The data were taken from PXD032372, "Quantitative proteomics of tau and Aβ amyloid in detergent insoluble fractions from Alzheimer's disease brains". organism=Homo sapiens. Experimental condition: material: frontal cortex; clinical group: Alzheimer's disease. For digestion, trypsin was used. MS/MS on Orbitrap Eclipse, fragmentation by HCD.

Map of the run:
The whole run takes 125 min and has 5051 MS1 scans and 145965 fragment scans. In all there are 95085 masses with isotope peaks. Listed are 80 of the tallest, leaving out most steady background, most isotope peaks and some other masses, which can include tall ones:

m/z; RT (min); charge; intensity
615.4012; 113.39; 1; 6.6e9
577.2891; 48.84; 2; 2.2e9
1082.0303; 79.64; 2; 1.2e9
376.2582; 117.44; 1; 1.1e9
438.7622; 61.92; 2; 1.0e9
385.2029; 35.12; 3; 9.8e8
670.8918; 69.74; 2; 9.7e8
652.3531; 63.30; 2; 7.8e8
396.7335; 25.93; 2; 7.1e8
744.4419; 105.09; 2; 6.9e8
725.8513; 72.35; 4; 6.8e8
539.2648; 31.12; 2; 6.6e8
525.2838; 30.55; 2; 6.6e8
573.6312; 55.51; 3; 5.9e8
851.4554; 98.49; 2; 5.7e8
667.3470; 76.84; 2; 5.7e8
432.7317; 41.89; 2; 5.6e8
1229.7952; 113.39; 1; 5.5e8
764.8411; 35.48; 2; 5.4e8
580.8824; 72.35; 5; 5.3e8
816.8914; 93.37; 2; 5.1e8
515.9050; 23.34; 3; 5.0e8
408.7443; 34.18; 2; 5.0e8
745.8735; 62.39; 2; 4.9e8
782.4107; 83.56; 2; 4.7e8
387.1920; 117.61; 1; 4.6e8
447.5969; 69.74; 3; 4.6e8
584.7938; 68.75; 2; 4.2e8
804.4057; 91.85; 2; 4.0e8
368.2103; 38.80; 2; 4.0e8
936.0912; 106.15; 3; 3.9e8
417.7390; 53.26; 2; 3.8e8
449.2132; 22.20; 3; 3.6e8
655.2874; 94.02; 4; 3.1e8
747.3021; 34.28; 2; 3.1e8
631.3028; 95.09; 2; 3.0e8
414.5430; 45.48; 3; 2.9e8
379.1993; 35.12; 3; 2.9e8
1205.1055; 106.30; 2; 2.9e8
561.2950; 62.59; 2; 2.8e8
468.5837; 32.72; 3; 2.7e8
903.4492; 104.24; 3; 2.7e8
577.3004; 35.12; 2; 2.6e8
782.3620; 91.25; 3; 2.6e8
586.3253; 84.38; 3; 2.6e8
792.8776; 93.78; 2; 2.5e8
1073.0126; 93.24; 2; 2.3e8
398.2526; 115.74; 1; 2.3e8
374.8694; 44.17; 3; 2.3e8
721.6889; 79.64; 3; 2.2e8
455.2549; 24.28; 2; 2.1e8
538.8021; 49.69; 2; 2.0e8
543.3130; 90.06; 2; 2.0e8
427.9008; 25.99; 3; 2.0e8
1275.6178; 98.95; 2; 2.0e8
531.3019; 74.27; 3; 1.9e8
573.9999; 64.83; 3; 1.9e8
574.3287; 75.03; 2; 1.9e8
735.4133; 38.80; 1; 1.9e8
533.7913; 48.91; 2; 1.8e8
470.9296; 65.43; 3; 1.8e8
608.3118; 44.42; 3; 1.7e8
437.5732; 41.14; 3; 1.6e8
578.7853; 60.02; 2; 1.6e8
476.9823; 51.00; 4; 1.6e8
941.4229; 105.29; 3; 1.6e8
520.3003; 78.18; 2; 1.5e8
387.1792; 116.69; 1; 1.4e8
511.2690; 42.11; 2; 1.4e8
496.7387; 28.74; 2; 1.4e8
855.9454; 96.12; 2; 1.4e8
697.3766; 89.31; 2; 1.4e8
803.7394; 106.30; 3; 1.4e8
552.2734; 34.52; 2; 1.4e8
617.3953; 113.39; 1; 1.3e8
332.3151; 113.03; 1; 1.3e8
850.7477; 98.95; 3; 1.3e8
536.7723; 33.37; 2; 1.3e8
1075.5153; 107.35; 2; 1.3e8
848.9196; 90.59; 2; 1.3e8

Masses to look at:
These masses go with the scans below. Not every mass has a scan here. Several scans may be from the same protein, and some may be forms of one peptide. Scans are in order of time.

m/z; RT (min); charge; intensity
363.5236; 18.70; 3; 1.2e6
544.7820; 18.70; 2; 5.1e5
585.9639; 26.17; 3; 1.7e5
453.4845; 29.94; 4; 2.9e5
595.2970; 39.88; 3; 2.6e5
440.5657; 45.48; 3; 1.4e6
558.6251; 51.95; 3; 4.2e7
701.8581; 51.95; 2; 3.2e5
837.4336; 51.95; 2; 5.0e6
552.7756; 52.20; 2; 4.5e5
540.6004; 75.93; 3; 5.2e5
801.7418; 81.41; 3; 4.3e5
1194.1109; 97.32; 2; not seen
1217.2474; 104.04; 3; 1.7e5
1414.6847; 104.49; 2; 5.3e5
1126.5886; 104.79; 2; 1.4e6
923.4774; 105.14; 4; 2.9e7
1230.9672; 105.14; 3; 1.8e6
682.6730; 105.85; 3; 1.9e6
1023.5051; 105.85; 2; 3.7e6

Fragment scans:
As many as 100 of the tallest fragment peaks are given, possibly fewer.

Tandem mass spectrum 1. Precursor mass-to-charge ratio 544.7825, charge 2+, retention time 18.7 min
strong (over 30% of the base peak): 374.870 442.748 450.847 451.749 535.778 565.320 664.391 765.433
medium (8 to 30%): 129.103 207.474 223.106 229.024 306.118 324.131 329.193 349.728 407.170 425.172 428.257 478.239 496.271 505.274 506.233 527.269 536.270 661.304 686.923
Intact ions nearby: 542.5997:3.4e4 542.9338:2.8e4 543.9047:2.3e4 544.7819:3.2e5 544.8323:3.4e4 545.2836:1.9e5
Shortlist:
#1 GEHTVHVGPR (confident, 99%)
From: C2 calcium-dependent domain-containing protein 4C (C2CD4C, Q8TF44)
Identified fragments: b3-H2O = 306.118; b3 = 324.131; y3 = 329.193; b4-H2O = 407.170; b4 = 425.172; y4 = 428.257; y8-H2O(2+) = 442.748; y8(2+) = 451.749; b5-H2O = 506.233; parent-H2O(2+) = 535.778; parent-NH3(2+) = 536.270; y5 = 565.320; b6 = 661.304; y6 = 664.391; y7 = 765.433

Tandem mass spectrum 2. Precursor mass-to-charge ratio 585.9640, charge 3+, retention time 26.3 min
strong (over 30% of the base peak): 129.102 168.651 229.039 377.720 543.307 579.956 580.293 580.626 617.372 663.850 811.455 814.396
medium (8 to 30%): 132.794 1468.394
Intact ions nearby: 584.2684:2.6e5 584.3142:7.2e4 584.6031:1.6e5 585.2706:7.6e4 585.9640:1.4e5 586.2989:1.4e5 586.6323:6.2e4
Shortlist:
#1 KGDEC[Carbamidomethyl]ELLGHSKNIR (fairly confident, 90%)
From: Elongation factor Tu, mitochondrial (TUFM, P49411)
Identified fragments: y6(2+) = 377.720; parent-H2O(3+) = 579.956; parent-NH3(3+) = 580.293; parent-NH3(3+)+i = 580.626; y5 = 617.372; y11(2+) = 663.850; y7 = 811.455; y14(2+) = 814.396

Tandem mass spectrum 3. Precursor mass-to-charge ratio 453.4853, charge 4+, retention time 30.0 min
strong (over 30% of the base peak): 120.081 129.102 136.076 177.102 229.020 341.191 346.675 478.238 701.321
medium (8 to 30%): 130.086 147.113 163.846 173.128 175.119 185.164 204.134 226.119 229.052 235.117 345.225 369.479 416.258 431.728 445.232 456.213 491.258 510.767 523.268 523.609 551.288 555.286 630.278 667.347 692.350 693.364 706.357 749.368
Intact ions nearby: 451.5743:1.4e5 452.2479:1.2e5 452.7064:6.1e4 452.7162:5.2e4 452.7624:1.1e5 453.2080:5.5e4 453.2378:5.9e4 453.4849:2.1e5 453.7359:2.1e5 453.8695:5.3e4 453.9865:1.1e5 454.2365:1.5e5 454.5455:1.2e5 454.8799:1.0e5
Shortlist:
#1 DKPHVN[Deamidated]VGTIGHVDHGK (fairly confident, 95%)
From: Elongation factor Tu, mitochondrial (TUFM, P49411)
Identified fragments: y1-H2O = 129.102; y1-NH3 = 130.086; y1 = 147.113; y2 = 204.134; b2-H2O = 226.119; PH internal = 235.117; y3 = 341.191; b6(2+) = 346.675; y8(2+) = 431.728; y13(3+) = 445.232; y4 = 456.213; b4 = 478.238; y10(2+) = 510.767; y15(3+) = 523.268; b11-H2O(2+) = 551.288; y5 = 555.286; y13(2+) = 667.347; y6 = 692.350; y7 = 749.368

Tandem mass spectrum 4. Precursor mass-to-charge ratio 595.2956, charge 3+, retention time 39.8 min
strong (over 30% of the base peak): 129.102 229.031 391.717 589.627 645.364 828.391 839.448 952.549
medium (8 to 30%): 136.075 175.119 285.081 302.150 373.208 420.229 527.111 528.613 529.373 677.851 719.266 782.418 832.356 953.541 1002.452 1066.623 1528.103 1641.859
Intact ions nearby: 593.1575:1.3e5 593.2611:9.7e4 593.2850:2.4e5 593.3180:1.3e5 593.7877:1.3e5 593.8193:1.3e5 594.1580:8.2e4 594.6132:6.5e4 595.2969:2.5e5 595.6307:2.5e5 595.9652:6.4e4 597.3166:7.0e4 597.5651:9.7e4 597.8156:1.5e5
Compared with scan 2, this peptide measures about 27.99 Da heavier. Shifted by that mass, divided by the ion's charge: scan 2's y5 to 645.364, y6(2+) to 391.717, y7 to 839.448, y11(2+) to 677.851, y14(2+) to 828.391.
Shortlist:
#1 KGDEC[Carbamidomethyl]ELLGHSK[Formyl]NIR (leaning, 75%)
#2 KGDEC[Carbamidomethyl]ELLGHS[Formyl]KNIR (doubtful, 15%)
The fragments leave the site open.
From: Elongation factor Tu, mitochondrial (TUFM, P49411)
Identified fragments (top candidate): y1 = 175.119; y6(2+) = 391.717; y7(2+) = 420.229; parent-NH3(3+) = 589.627; y5 = 645.364; y11(2+) = 677.851; b6 = 719.266; y6 = 782.418; y14(2+) = 828.391; b7 = 832.356; y7 = 839.448; y8 = 952.549; b9 = 1002.452

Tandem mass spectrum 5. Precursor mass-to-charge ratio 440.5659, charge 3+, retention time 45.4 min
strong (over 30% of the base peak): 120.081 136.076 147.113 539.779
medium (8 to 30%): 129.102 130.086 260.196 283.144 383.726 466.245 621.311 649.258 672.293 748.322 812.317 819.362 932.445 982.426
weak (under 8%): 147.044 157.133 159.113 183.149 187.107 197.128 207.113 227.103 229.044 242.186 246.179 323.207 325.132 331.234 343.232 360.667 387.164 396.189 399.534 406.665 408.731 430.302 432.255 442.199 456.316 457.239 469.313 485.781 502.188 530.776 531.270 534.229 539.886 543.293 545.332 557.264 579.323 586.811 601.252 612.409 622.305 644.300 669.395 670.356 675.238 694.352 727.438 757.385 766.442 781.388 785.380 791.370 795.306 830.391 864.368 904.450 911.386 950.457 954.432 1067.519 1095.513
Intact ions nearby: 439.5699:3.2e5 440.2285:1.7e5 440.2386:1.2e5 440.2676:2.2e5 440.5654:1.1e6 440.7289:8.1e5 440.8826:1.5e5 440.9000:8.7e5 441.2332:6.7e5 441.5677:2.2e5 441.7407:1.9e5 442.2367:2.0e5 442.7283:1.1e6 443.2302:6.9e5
Shortlist:
#1 FSDDKDGVLPVK (confident, 99%)
From: Rab3 GTPase-activating protein non-catalytic subunit (RAB3GAP2, Q9H2M9)
Identified fragments: imm(F) = 120.081; y1-H2O = 129.102; y1-NH3 = 130.086; y1 = 147.113; a2 = 207.113; y2 = 246.179; y3 = 343.232; y4 = 456.316; y9(2+) = 485.781; y10(2+) = 543.293; y11(2+) = 586.811; y6 = 612.409; y7 = 727.438; b8 = 864.368

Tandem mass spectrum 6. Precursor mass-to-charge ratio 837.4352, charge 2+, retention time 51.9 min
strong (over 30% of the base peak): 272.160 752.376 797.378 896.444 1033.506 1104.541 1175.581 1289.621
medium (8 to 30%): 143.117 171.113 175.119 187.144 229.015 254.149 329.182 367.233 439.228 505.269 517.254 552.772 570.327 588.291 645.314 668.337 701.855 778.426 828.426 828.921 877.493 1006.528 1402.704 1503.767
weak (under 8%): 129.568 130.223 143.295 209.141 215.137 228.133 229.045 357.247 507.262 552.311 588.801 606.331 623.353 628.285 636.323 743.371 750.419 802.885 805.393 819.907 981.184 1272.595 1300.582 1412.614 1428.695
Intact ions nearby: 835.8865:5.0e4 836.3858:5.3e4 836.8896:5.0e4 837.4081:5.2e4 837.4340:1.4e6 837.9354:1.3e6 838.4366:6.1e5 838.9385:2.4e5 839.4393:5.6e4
Shortlist:
#1 GITINAAHVEYSTAAR (confident, 99%)
From: Elongation factor Tu, mitochondrial (TUFM, P49411)
Identified fragments: a2 = 143.117; b2 = 171.113; y1 = 175.119; IT-CO internal = 187.144; IT internal = 215.137; IN internal = 228.133; b3-H2O = 254.149; b3 = 272.160; TIN internal = 329.182; b4-H2O = 367.233; y5 = 505.269; y9(2+) = 517.254; b6-H2O = 552.311; y10(2+) = 552.772; b6 = 570.327; y11(2+) = 588.291; b7-H2O = 623.353; y12(2+) = 645.314; y6 = 668.337; y13(2+) = 701.855; y14-H2O(2+) = 743.371; a8 = 750.419; y14(2+) = 752.376; b8 = 778.426; y7 = 797.378; parent-H2O(2+) = 828.426; parent-NH3(2+) = 828.921; b9 = 877.493; y8 = 896.444; b10 = 1006.528; y9 = 1033.506; y10 = 1104.541; y11 = 1175.581; y12-NH3 = 1272.595; y12 = 1289.621; y13 = 1402.704; b14 = 1428.695; y14 = 1503.767

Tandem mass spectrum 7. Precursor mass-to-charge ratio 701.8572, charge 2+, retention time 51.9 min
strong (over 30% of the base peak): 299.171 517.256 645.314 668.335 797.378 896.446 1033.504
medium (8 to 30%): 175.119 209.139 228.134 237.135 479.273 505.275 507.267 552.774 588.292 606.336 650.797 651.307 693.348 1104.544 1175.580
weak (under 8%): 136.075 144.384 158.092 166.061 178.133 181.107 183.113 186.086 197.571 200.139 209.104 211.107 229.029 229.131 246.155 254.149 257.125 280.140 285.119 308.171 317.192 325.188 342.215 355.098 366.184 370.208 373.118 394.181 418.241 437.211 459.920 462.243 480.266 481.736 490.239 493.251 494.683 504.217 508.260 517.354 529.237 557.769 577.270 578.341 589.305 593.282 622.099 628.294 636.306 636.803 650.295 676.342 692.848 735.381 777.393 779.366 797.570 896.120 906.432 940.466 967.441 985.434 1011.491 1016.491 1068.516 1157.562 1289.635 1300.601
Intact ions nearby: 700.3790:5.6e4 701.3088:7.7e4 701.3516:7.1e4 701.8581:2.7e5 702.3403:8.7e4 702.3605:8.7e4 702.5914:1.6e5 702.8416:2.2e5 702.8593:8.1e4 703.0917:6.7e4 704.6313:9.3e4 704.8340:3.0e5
Relative to scan 6, the neutral mass is about 271.16 Da lighter. The two peak together, so the shorter may have broken off the longer in the ion source. The peaks in common include scan 6's y8, y9, y9(2+), y10, y10(2+), y11, y11(2+) and y12(2+). Shifted by that mass: scan 6's b6 to 299.171 (b3 here), b8 to 507.267 (b5 here), b9 to 606.336 (b6 here), b10 to 735.381 (b7 here), b14 to 1157.562 (b11 here).
Shortlist:
#1 INAAHVEYSTAAR (confident, 99%)
From: Elongation factor Tu, mitochondrial (TUFM, P49411)
Identified fragments: imm(Y) = 136.075; y1-NH3 = 158.092; y1 = 175.119; AH-CO internal = 181.107; NA internal = 186.086; a2 = 200.139; AH internal = 209.104; HV-CO internal = 209.139; b2-NH3 = 211.107; b2 = 228.134; y2-NH3 = 229.131; HV internal = 237.135; y2 = 246.155; NAA internal = 257.125; AAH internal = 280.140; b3 = 299.171; AHV internal = 308.171; y3 = 317.192; a4 = 342.215; b4 = 370.208; NAAH internal = 394.181; y4 = 418.241; AHVE internal = 437.211; a5 = 479.273; b5-NH3 = 490.239; y5 = 505.275; b5 = 507.267; y9(2+) = 517.256; HVEY internal = 529.237; y10(2+) = 552.774; a6 = 578.341; y11(2+) = 588.292; b6-NH3 = 589.305; b6 = 606.336; y12-H2O(2+) = 636.306; y12-NH3(2+) = 636.803; y12(2+) = 645.314; y6-NH3 = 651.307; y6 = 668.335; parent-H2O(2+) = 692.848; parent-NH3(2+) = 693.348; b7 = 735.381; y7-H2O = 779.366; y7 = 797.378; y8 = 896.446; y9 = 1033.504; b10-H2O = 1068.516; y10 = 1104.544; b11 = 1157.562; y11 = 1175.580

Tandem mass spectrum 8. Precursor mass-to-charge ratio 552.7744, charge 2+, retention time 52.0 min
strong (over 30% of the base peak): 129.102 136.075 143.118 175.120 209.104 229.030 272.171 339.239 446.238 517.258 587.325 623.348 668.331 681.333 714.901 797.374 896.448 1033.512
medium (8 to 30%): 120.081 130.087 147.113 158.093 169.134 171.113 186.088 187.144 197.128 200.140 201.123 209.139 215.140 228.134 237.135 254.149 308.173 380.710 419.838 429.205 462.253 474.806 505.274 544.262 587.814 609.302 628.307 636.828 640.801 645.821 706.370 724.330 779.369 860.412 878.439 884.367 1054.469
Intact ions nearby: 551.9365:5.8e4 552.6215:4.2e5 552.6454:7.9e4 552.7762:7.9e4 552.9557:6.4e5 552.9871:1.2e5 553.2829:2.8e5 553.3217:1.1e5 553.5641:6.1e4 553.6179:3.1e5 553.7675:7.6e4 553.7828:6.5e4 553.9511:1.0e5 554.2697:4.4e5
Against scan 7, the neutral mass is about 298.17 Da lighter. Shared peaks include scan 7's y1, y5, y6, y7, y8, y9 and y9(2+). Shifted by that mass: scan 7's b5 to 209.104 (b2 here), b6 to 308.173 (b3 here).
Shortlist:
#1 AHVEYSTAAR (confident, 99%)
From: Elongation factor Tu, mitochondrial (TUFM, P49411)
Identified fragments: imm(Y) = 136.075; y1-NH3 = 158.093; y1 = 175.120; b2 = 209.104; b3 = 308.173; y5 = 505.274; y9(2+) = 517.258; parent-NH3(2+) = 544.262; y6 = 668.331; y7-H2O = 779.369; y7 = 797.374; y8-H2O = 878.439; y8 = 896.448; y9 = 1033.512

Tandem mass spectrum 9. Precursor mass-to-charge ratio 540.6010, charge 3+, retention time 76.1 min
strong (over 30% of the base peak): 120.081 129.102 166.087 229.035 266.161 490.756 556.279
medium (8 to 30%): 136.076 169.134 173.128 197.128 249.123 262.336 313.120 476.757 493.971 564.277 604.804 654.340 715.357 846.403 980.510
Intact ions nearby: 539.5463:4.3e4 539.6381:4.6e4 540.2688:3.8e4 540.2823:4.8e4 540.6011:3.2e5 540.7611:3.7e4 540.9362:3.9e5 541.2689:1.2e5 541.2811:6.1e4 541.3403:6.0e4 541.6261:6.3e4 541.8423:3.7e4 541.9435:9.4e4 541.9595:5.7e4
Shortlist:
#1 HKPFVSHFMPVM[Oxidation]F (confident, 98%)
From: Elongation factor Tu, mitochondrial (TUFM, P49411)
Identified fragments: imm(F) = 120.081; y1 = 166.087; PV-CO internal = 169.134; PV internal = 197.128; y2-CH4SO = 249.123; b2 = 266.161; y2 = 313.120; b8(2+) = 490.756; b9(2+) = 556.279; b10(2+) = 604.804; b11(2+) = 654.340; PFVSHF internal = 715.357; b8 = 980.510

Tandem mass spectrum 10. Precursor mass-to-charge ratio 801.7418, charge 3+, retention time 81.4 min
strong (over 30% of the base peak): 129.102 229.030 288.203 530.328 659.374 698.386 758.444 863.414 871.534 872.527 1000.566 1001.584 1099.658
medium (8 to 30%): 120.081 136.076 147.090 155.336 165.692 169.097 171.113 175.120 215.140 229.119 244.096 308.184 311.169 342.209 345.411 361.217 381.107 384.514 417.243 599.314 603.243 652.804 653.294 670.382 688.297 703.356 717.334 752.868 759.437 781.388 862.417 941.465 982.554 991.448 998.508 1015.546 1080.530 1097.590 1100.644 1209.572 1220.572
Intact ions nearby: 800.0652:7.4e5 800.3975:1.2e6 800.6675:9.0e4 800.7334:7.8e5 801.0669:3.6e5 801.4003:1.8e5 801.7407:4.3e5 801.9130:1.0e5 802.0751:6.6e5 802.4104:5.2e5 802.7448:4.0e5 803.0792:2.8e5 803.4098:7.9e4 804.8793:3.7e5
Shortlist:
#1 VNKADAVQDSEM[Oxidation]VELVELEIR (confident, 99%)
From: Elongation factor Tu, mitochondrial (TUFM, P49411)
Identified fragments: AV internal = 171.113; y1 = 175.120; VE internal = 229.119; y2 = 288.203; b3 = 342.209; y3 = 417.243; y4 = 530.328; b6 = 599.314; b12(2+) = 652.804; y5 = 659.374; a7 = 670.382; b7 = 698.386; y6 = 758.444; y7 = 871.534; b9 = 941.465; y8-H2O = 982.554; y8 = 1000.566

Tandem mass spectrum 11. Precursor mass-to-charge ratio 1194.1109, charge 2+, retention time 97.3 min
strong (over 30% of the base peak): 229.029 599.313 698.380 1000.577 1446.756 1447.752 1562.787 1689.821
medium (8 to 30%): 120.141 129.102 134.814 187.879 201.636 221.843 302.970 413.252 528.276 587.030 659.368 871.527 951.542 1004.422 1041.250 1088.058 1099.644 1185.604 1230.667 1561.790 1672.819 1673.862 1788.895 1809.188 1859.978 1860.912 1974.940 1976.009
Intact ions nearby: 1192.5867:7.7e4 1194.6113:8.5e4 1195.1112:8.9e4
Relative to scan 10, the neutral mass is about 16.00 Da lighter. Recurring here: that scan's b6, b7, y5, y7 and y8.
Shortlist:
#1 VNKADAVQDSEMVELVELEIR (confident, 99%)
From: Elongation factor Tu, mitochondrial (TUFM, P49411)
Identified fragments: b4 = 413.252; b5 = 528.276; b6 = 599.313; y5 = 659.368; b7 = 698.380; y7 = 871.527; y8 = 1000.577; y9 = 1099.644; parent-NH3(2+) = 1185.604; y10 = 1230.667; y12 = 1446.756; y12+i = 1447.752; y13 = 1561.790; y13+i = 1562.787; y14-NH3 = 1672.819; y14 = 1689.821; y15 = 1788.895; y16 = 1859.978; y17 = 1974.940

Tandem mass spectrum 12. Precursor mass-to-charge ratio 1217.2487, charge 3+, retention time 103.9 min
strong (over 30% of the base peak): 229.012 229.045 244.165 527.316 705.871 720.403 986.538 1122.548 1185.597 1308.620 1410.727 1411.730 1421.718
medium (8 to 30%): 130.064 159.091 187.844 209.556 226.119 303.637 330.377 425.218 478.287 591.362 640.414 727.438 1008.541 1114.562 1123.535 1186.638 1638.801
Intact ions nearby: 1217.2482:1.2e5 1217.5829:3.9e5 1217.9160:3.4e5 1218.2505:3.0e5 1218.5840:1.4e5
Shortlist:
#1 HVIQIESAEDWLSEEATDADPQAQGAMSLPSVPK (fairly confident, 90%)
From: C2 calcium-dependent domain-containing protein 4C (C2CD4C, Q8TF44)
Identified fragments: imm(W) = 159.091; PQ internal = 226.119; y2 = 244.165; PQAQ internal = 425.218; b4 = 478.287; y5 = 527.316; b5 = 591.362; y6 = 640.414; y14(2+) = 705.871; b6 = 720.403; y7 = 727.438; y10 = 986.538; b10 = 1122.548; b11 = 1308.620; y14 = 1410.727; y14+i = 1411.730; b12 = 1421.718

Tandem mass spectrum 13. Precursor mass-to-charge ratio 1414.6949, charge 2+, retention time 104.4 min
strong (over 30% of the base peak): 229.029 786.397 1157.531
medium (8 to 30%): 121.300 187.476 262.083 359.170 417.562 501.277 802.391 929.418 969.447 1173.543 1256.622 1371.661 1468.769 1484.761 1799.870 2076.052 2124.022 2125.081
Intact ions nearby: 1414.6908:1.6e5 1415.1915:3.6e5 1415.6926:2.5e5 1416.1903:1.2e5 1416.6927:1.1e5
Shortlist:
#1 NMITGTAPLDGC[Carbamidomethyl]ILVVAANDGPM[Oxidation]PQTR (tentative, 55%)
#2 NM[Oxidation]ITGTAPLDGC[Carbamidomethyl]ILVVAANDGPMPQTR (doubtful, 35%)
The fragments leave the site open.
From: Elongation factor Tu, mitochondrial (TUFM, P49411)
Identified fragments (top candidate): b3 = 359.170; y4 = 501.277; b8 = 786.397; y7 = 802.391; y11 = 1173.543; y13 = 1371.661; y14 = 1484.761; y20-CH4SO = 2076.052

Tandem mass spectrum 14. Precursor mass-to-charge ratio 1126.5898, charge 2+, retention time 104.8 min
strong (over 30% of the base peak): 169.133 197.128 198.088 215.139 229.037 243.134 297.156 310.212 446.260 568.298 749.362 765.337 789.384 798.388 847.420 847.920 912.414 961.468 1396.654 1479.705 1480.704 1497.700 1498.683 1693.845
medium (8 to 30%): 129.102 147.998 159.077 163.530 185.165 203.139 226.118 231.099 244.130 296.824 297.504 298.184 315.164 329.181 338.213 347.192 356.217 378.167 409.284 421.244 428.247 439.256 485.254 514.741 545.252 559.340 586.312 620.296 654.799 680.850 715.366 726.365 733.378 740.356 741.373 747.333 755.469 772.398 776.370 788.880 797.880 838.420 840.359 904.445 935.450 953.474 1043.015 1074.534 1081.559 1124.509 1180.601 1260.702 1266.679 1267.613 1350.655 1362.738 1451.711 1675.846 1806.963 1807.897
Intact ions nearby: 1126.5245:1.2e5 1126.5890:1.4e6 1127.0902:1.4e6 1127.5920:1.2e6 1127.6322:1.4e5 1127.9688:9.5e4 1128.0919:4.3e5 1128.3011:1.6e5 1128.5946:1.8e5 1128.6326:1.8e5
Shortlist:
#1 ELLTEFGYKGEETPVIVGSAL (confident, 99%)
From: Elongation factor Tu, mitochondrial (TUFM, P49411)
Identified fragments: SA internal = 159.077; PV-CO internal = 169.133; PV internal = 197.128; y2 = 203.139; a2 = 215.139; VGS-H2O internal = 226.118; TE internal = 231.099; b2 = 243.134; VGS internal = 244.130; KGE-H2O internal = 297.156; PVI internal = 310.212; KGE internal = 315.164; y4-H2O = 329.181; b3-H2O = 338.213; y4 = 347.192; b3 = 356.217; TEF internal = 378.167; PVIV internal = 409.284; y5-H2O = 428.247; b4-H2O = 439.256; y5 = 446.260; y6 = 559.340; b5-H2O = 568.298; b5 = 586.312; b6-H2O = 715.366; b6 = 733.378; b13-H2O(2+) = 740.356; b13(2+) = 749.362; y8 = 755.469; b7-H2O = 772.398; b14-H2O(2+) = 788.880; b14-NH3(2+) = 789.384; b14(2+) = 797.880; b14(2+)+i = 798.388; b15-H2O(2+) = 838.420; b15(2+) = 847.420; b15(2+)+i = 847.920; b8-H2O = 935.450; b8 = 953.474; b9 = 1081.559; b11 = 1267.613; b12 = 1396.654; b13-H2O = 1479.705; b13-NH3 = 1480.704; b13 = 1497.700; b15-H2O = 1675.846; b15 = 1693.845

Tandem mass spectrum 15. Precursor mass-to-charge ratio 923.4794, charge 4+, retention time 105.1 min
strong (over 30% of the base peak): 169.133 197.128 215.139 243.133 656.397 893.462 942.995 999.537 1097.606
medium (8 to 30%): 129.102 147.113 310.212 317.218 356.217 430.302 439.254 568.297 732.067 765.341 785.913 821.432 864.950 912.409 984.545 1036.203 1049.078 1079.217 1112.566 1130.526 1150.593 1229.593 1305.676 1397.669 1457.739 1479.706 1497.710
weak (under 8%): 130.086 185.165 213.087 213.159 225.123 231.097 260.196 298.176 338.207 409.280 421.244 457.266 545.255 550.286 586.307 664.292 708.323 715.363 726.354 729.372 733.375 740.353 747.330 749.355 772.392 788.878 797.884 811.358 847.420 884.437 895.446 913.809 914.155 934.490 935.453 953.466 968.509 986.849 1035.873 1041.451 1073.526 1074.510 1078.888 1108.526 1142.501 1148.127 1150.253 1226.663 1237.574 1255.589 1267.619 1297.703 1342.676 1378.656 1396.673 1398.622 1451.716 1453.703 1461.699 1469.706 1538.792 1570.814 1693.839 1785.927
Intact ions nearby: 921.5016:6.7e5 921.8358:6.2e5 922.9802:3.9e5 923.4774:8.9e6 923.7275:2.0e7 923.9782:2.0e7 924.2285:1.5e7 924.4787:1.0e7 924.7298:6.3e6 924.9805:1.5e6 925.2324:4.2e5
Relative to scan 14, this peptide measures about 1438.72 Da heavier. Recurring here: that scan's b8, b11, b12, b13, b13(2+), b14(2+), b15 and b15(2+). Shifted by that mass: that scan's y4 to 1785.927 (y17 here).
Shortlist:
#1 ELLTEFGYKGEETPVIVGSALC[Carbamidomethyl]ALEGRDPELGLK (confident, 99%)
From: Elongation factor Tu, mitochondrial (TUFM, P49411)
Identified fragments: y1-H2O = 129.102; y1-NH3 = 130.086; y1 = 147.113; PV-CO internal = 169.133; VI-CO internal = 185.165; PV internal = 197.128; DP internal = 213.087; VI internal = 213.159; a2 = 215.139; b2-H2O = 225.123; TE internal = 231.097; b2 = 243.133; y2 = 260.196; TPV internal = 298.176; PVI internal = 310.212; y3 = 317.218; b3-H2O = 338.207; b3 = 356.217; PVIV internal = 409.280; y4 = 430.302; b4-H2O = 439.254; b4 = 457.266; b5-H2O = 568.297; b5 = 586.307; y6 = 656.397; b6-H2O = 715.363; y13(2+) = 729.372; y21(3+) = 732.067; b6 = 733.375; b13-H2O(2+) = 740.353; b13(2+) = 749.355; b7-H2O = 772.392; y14(2+) = 785.913; b14-H2O(2+) = 788.878; b14(2+) = 797.884; y15(2+) = 821.432; b15(2+) = 847.420; y16(2+) = 864.950; y17(2+) = 893.462; b16-NH3(2+) = 895.446; y18-NH3(2+) = 934.490; b8-H2O = 935.453; y18(2+) = 942.995; b8 = 953.466; y9 = 984.545; y28(3+) = 986.849; y19(2+) = 999.537; y29(3+) = 1035.873; y29(3+)+i = 1036.203; y20(2+) = 1049.078; y30(3+) = 1078.888; y30(3+)+i = 1079.217; y21(2+) = 1097.606; y31(3+) = 1112.566; y22(2+) = 1148.127; y32(3+) = 1150.253; y32(3+)+i = 1150.593; y11 = 1226.663; b11 = 1267.619; y12 = 1297.703; y25(2+) = 1305.676; b12-H2O = 1378.656; b12 = 1396.673; b12+i = 1397.669; y13 = 1457.739; a13 = 1469.706; b13-H2O = 1479.706; b13 = 1497.710; y14 = 1570.814; b15 = 1693.839; y17 = 1785.927

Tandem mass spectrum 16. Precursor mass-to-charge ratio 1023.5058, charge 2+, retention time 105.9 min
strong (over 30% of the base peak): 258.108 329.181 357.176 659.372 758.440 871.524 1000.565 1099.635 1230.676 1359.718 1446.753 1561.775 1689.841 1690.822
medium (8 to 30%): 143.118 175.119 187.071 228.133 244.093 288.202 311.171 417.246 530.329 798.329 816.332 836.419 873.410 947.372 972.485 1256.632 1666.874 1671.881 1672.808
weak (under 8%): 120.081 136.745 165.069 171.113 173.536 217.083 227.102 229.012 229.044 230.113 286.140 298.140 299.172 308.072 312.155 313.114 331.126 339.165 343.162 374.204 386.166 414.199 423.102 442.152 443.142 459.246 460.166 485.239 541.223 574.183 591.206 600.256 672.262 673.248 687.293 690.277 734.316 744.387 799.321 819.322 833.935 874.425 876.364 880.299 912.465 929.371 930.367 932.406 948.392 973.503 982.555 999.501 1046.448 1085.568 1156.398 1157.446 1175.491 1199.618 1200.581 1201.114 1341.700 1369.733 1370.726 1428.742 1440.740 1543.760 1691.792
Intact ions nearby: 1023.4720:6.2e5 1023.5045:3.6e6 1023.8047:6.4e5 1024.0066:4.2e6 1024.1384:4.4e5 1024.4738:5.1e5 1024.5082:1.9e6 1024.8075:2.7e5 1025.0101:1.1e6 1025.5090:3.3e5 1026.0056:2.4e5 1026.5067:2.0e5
Against scan 11, the neutral mass is about 341.21 Da lighter. Recurring here: that scan's y5, y7, y8, y9, y10, y12, y13 and y14. Moved by the same mass: scan 11's b5 to 187.071 (b2 here), b6 to 258.108 (b3 here), b7 to 357.176 (b4 here).
Shortlist:
#1 ADAVQDSEMVELVELEIR (confident, 99%)
From: Elongation factor Tu, mitochondrial (TUFM, P49411)
Identified fragments: AV-CO internal = 143.118; AV internal = 171.113; y1 = 175.119; b2 = 187.071; SE internal = 217.083; VQ internal = 228.133; a3 = 230.113; QD internal = 244.093; b3 = 258.108; DAV internal = 286.140; y2 = 288.202; AVQ internal = 299.172; QDS-H2O internal = 313.114; a4 = 329.181; QDS internal = 331.126; b4-H2O = 339.165; VQD internal = 343.162; b4 = 357.176; DAVQ internal = 414.199; y3 = 417.246; QDSE internal = 460.166; b5 = 485.239; y4 = 530.329; b6 = 600.256; y5 = 659.372; b7 = 687.293; y6 = 758.440; b8-H2O = 798.329; b8 = 816.332; y14-H2O(2+) = 836.419; y7 = 871.524; b9-H2O = 929.371; b9-H2O+i = 930.367; b9 = 947.372; y8-H2O = 982.555; y8 = 1000.565; b10 = 1046.448; y9 = 1099.635; b11 = 1175.491; y10 = 1230.676; y11-H2O = 1341.700; y11 = 1359.718; y12-H2O = 1428.742; y12 = 1446.753; y13-H2O = 1543.760; y13 = 1561.775; y14-NH3 = 1672.808; y14 = 1689.841

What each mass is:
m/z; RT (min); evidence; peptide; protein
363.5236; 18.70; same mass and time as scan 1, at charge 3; GEHTVHVGPR; C2CD4C
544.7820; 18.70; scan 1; GEHTVHVGPR; C2CD4C
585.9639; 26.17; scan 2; KGDEC[Carbamidomethyl]ELLGHSKNIR; TUFM
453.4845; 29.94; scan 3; DKPHVN[Deamidated]VGTIGHVDHGK; TUFM
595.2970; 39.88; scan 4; KGDEC[Carbamidomethyl]ELLGHSK[Formyl]NIR (site uncertain); TUFM
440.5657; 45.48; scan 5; FSDDKDGVLPVK; RAB3GAP2
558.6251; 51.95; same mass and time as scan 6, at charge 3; GITINAAHVEYSTAAR; TUFM
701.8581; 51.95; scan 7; INAAHVEYSTAAR; TUFM
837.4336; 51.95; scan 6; GITINAAHVEYSTAAR; TUFM
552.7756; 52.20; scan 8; AHVEYSTAAR; TUFM
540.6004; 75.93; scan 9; HKPFVSHFMPVM[Oxidation]F; TUFM
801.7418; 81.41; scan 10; VNKADAVQDSEM[Oxidation]VELVELEIR; TUFM
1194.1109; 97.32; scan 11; VNKADAVQDSEMVELVELEIR; TUFM
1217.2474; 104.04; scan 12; HVIQIESAEDWLSEEATDADPQAQGAMSLPSVPK; C2CD4C
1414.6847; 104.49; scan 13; NMITGTAPLDGC[Carbamidomethyl]ILVVAANDGPM[Oxidation]PQTR (site uncertain); TUFM
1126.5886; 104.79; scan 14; ELLTEFGYKGEETPVIVGSAL; TUFM
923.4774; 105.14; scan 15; ELLTEFGYKGEETPVIVGSALC[Carbamidomethyl]ALEGRDPELGLK; TUFM
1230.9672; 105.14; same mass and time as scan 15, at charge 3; ELLTEFGYKGEETPVIVGSALC[Carbamidomethyl]ALEGRDPELGLK; TUFM
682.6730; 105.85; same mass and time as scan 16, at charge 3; ADAVQDSEMVELVELEIR; TUFM
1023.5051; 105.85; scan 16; ADAVQDSEMVELVELEIR; TUFM

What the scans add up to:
- Scans 1 and 12: 2 peptides of C2 calcium-dependent domain-containing protein 4C (C2CD4C, Q8TF44). These scans cover residues 110-143 and 297-306 of its 421 residues.
- Scans 2, 3, 4, 6, 7, 8, 9, 10, 11, 13, 14, 15 and 16: 11 peptides of Elongation factor Tu, mitochondrial (TUFM, P49411). These scans cover residues 57-73, 108-123, 139-165, 183-237, 289-303 and 370-382 of its 455 residues.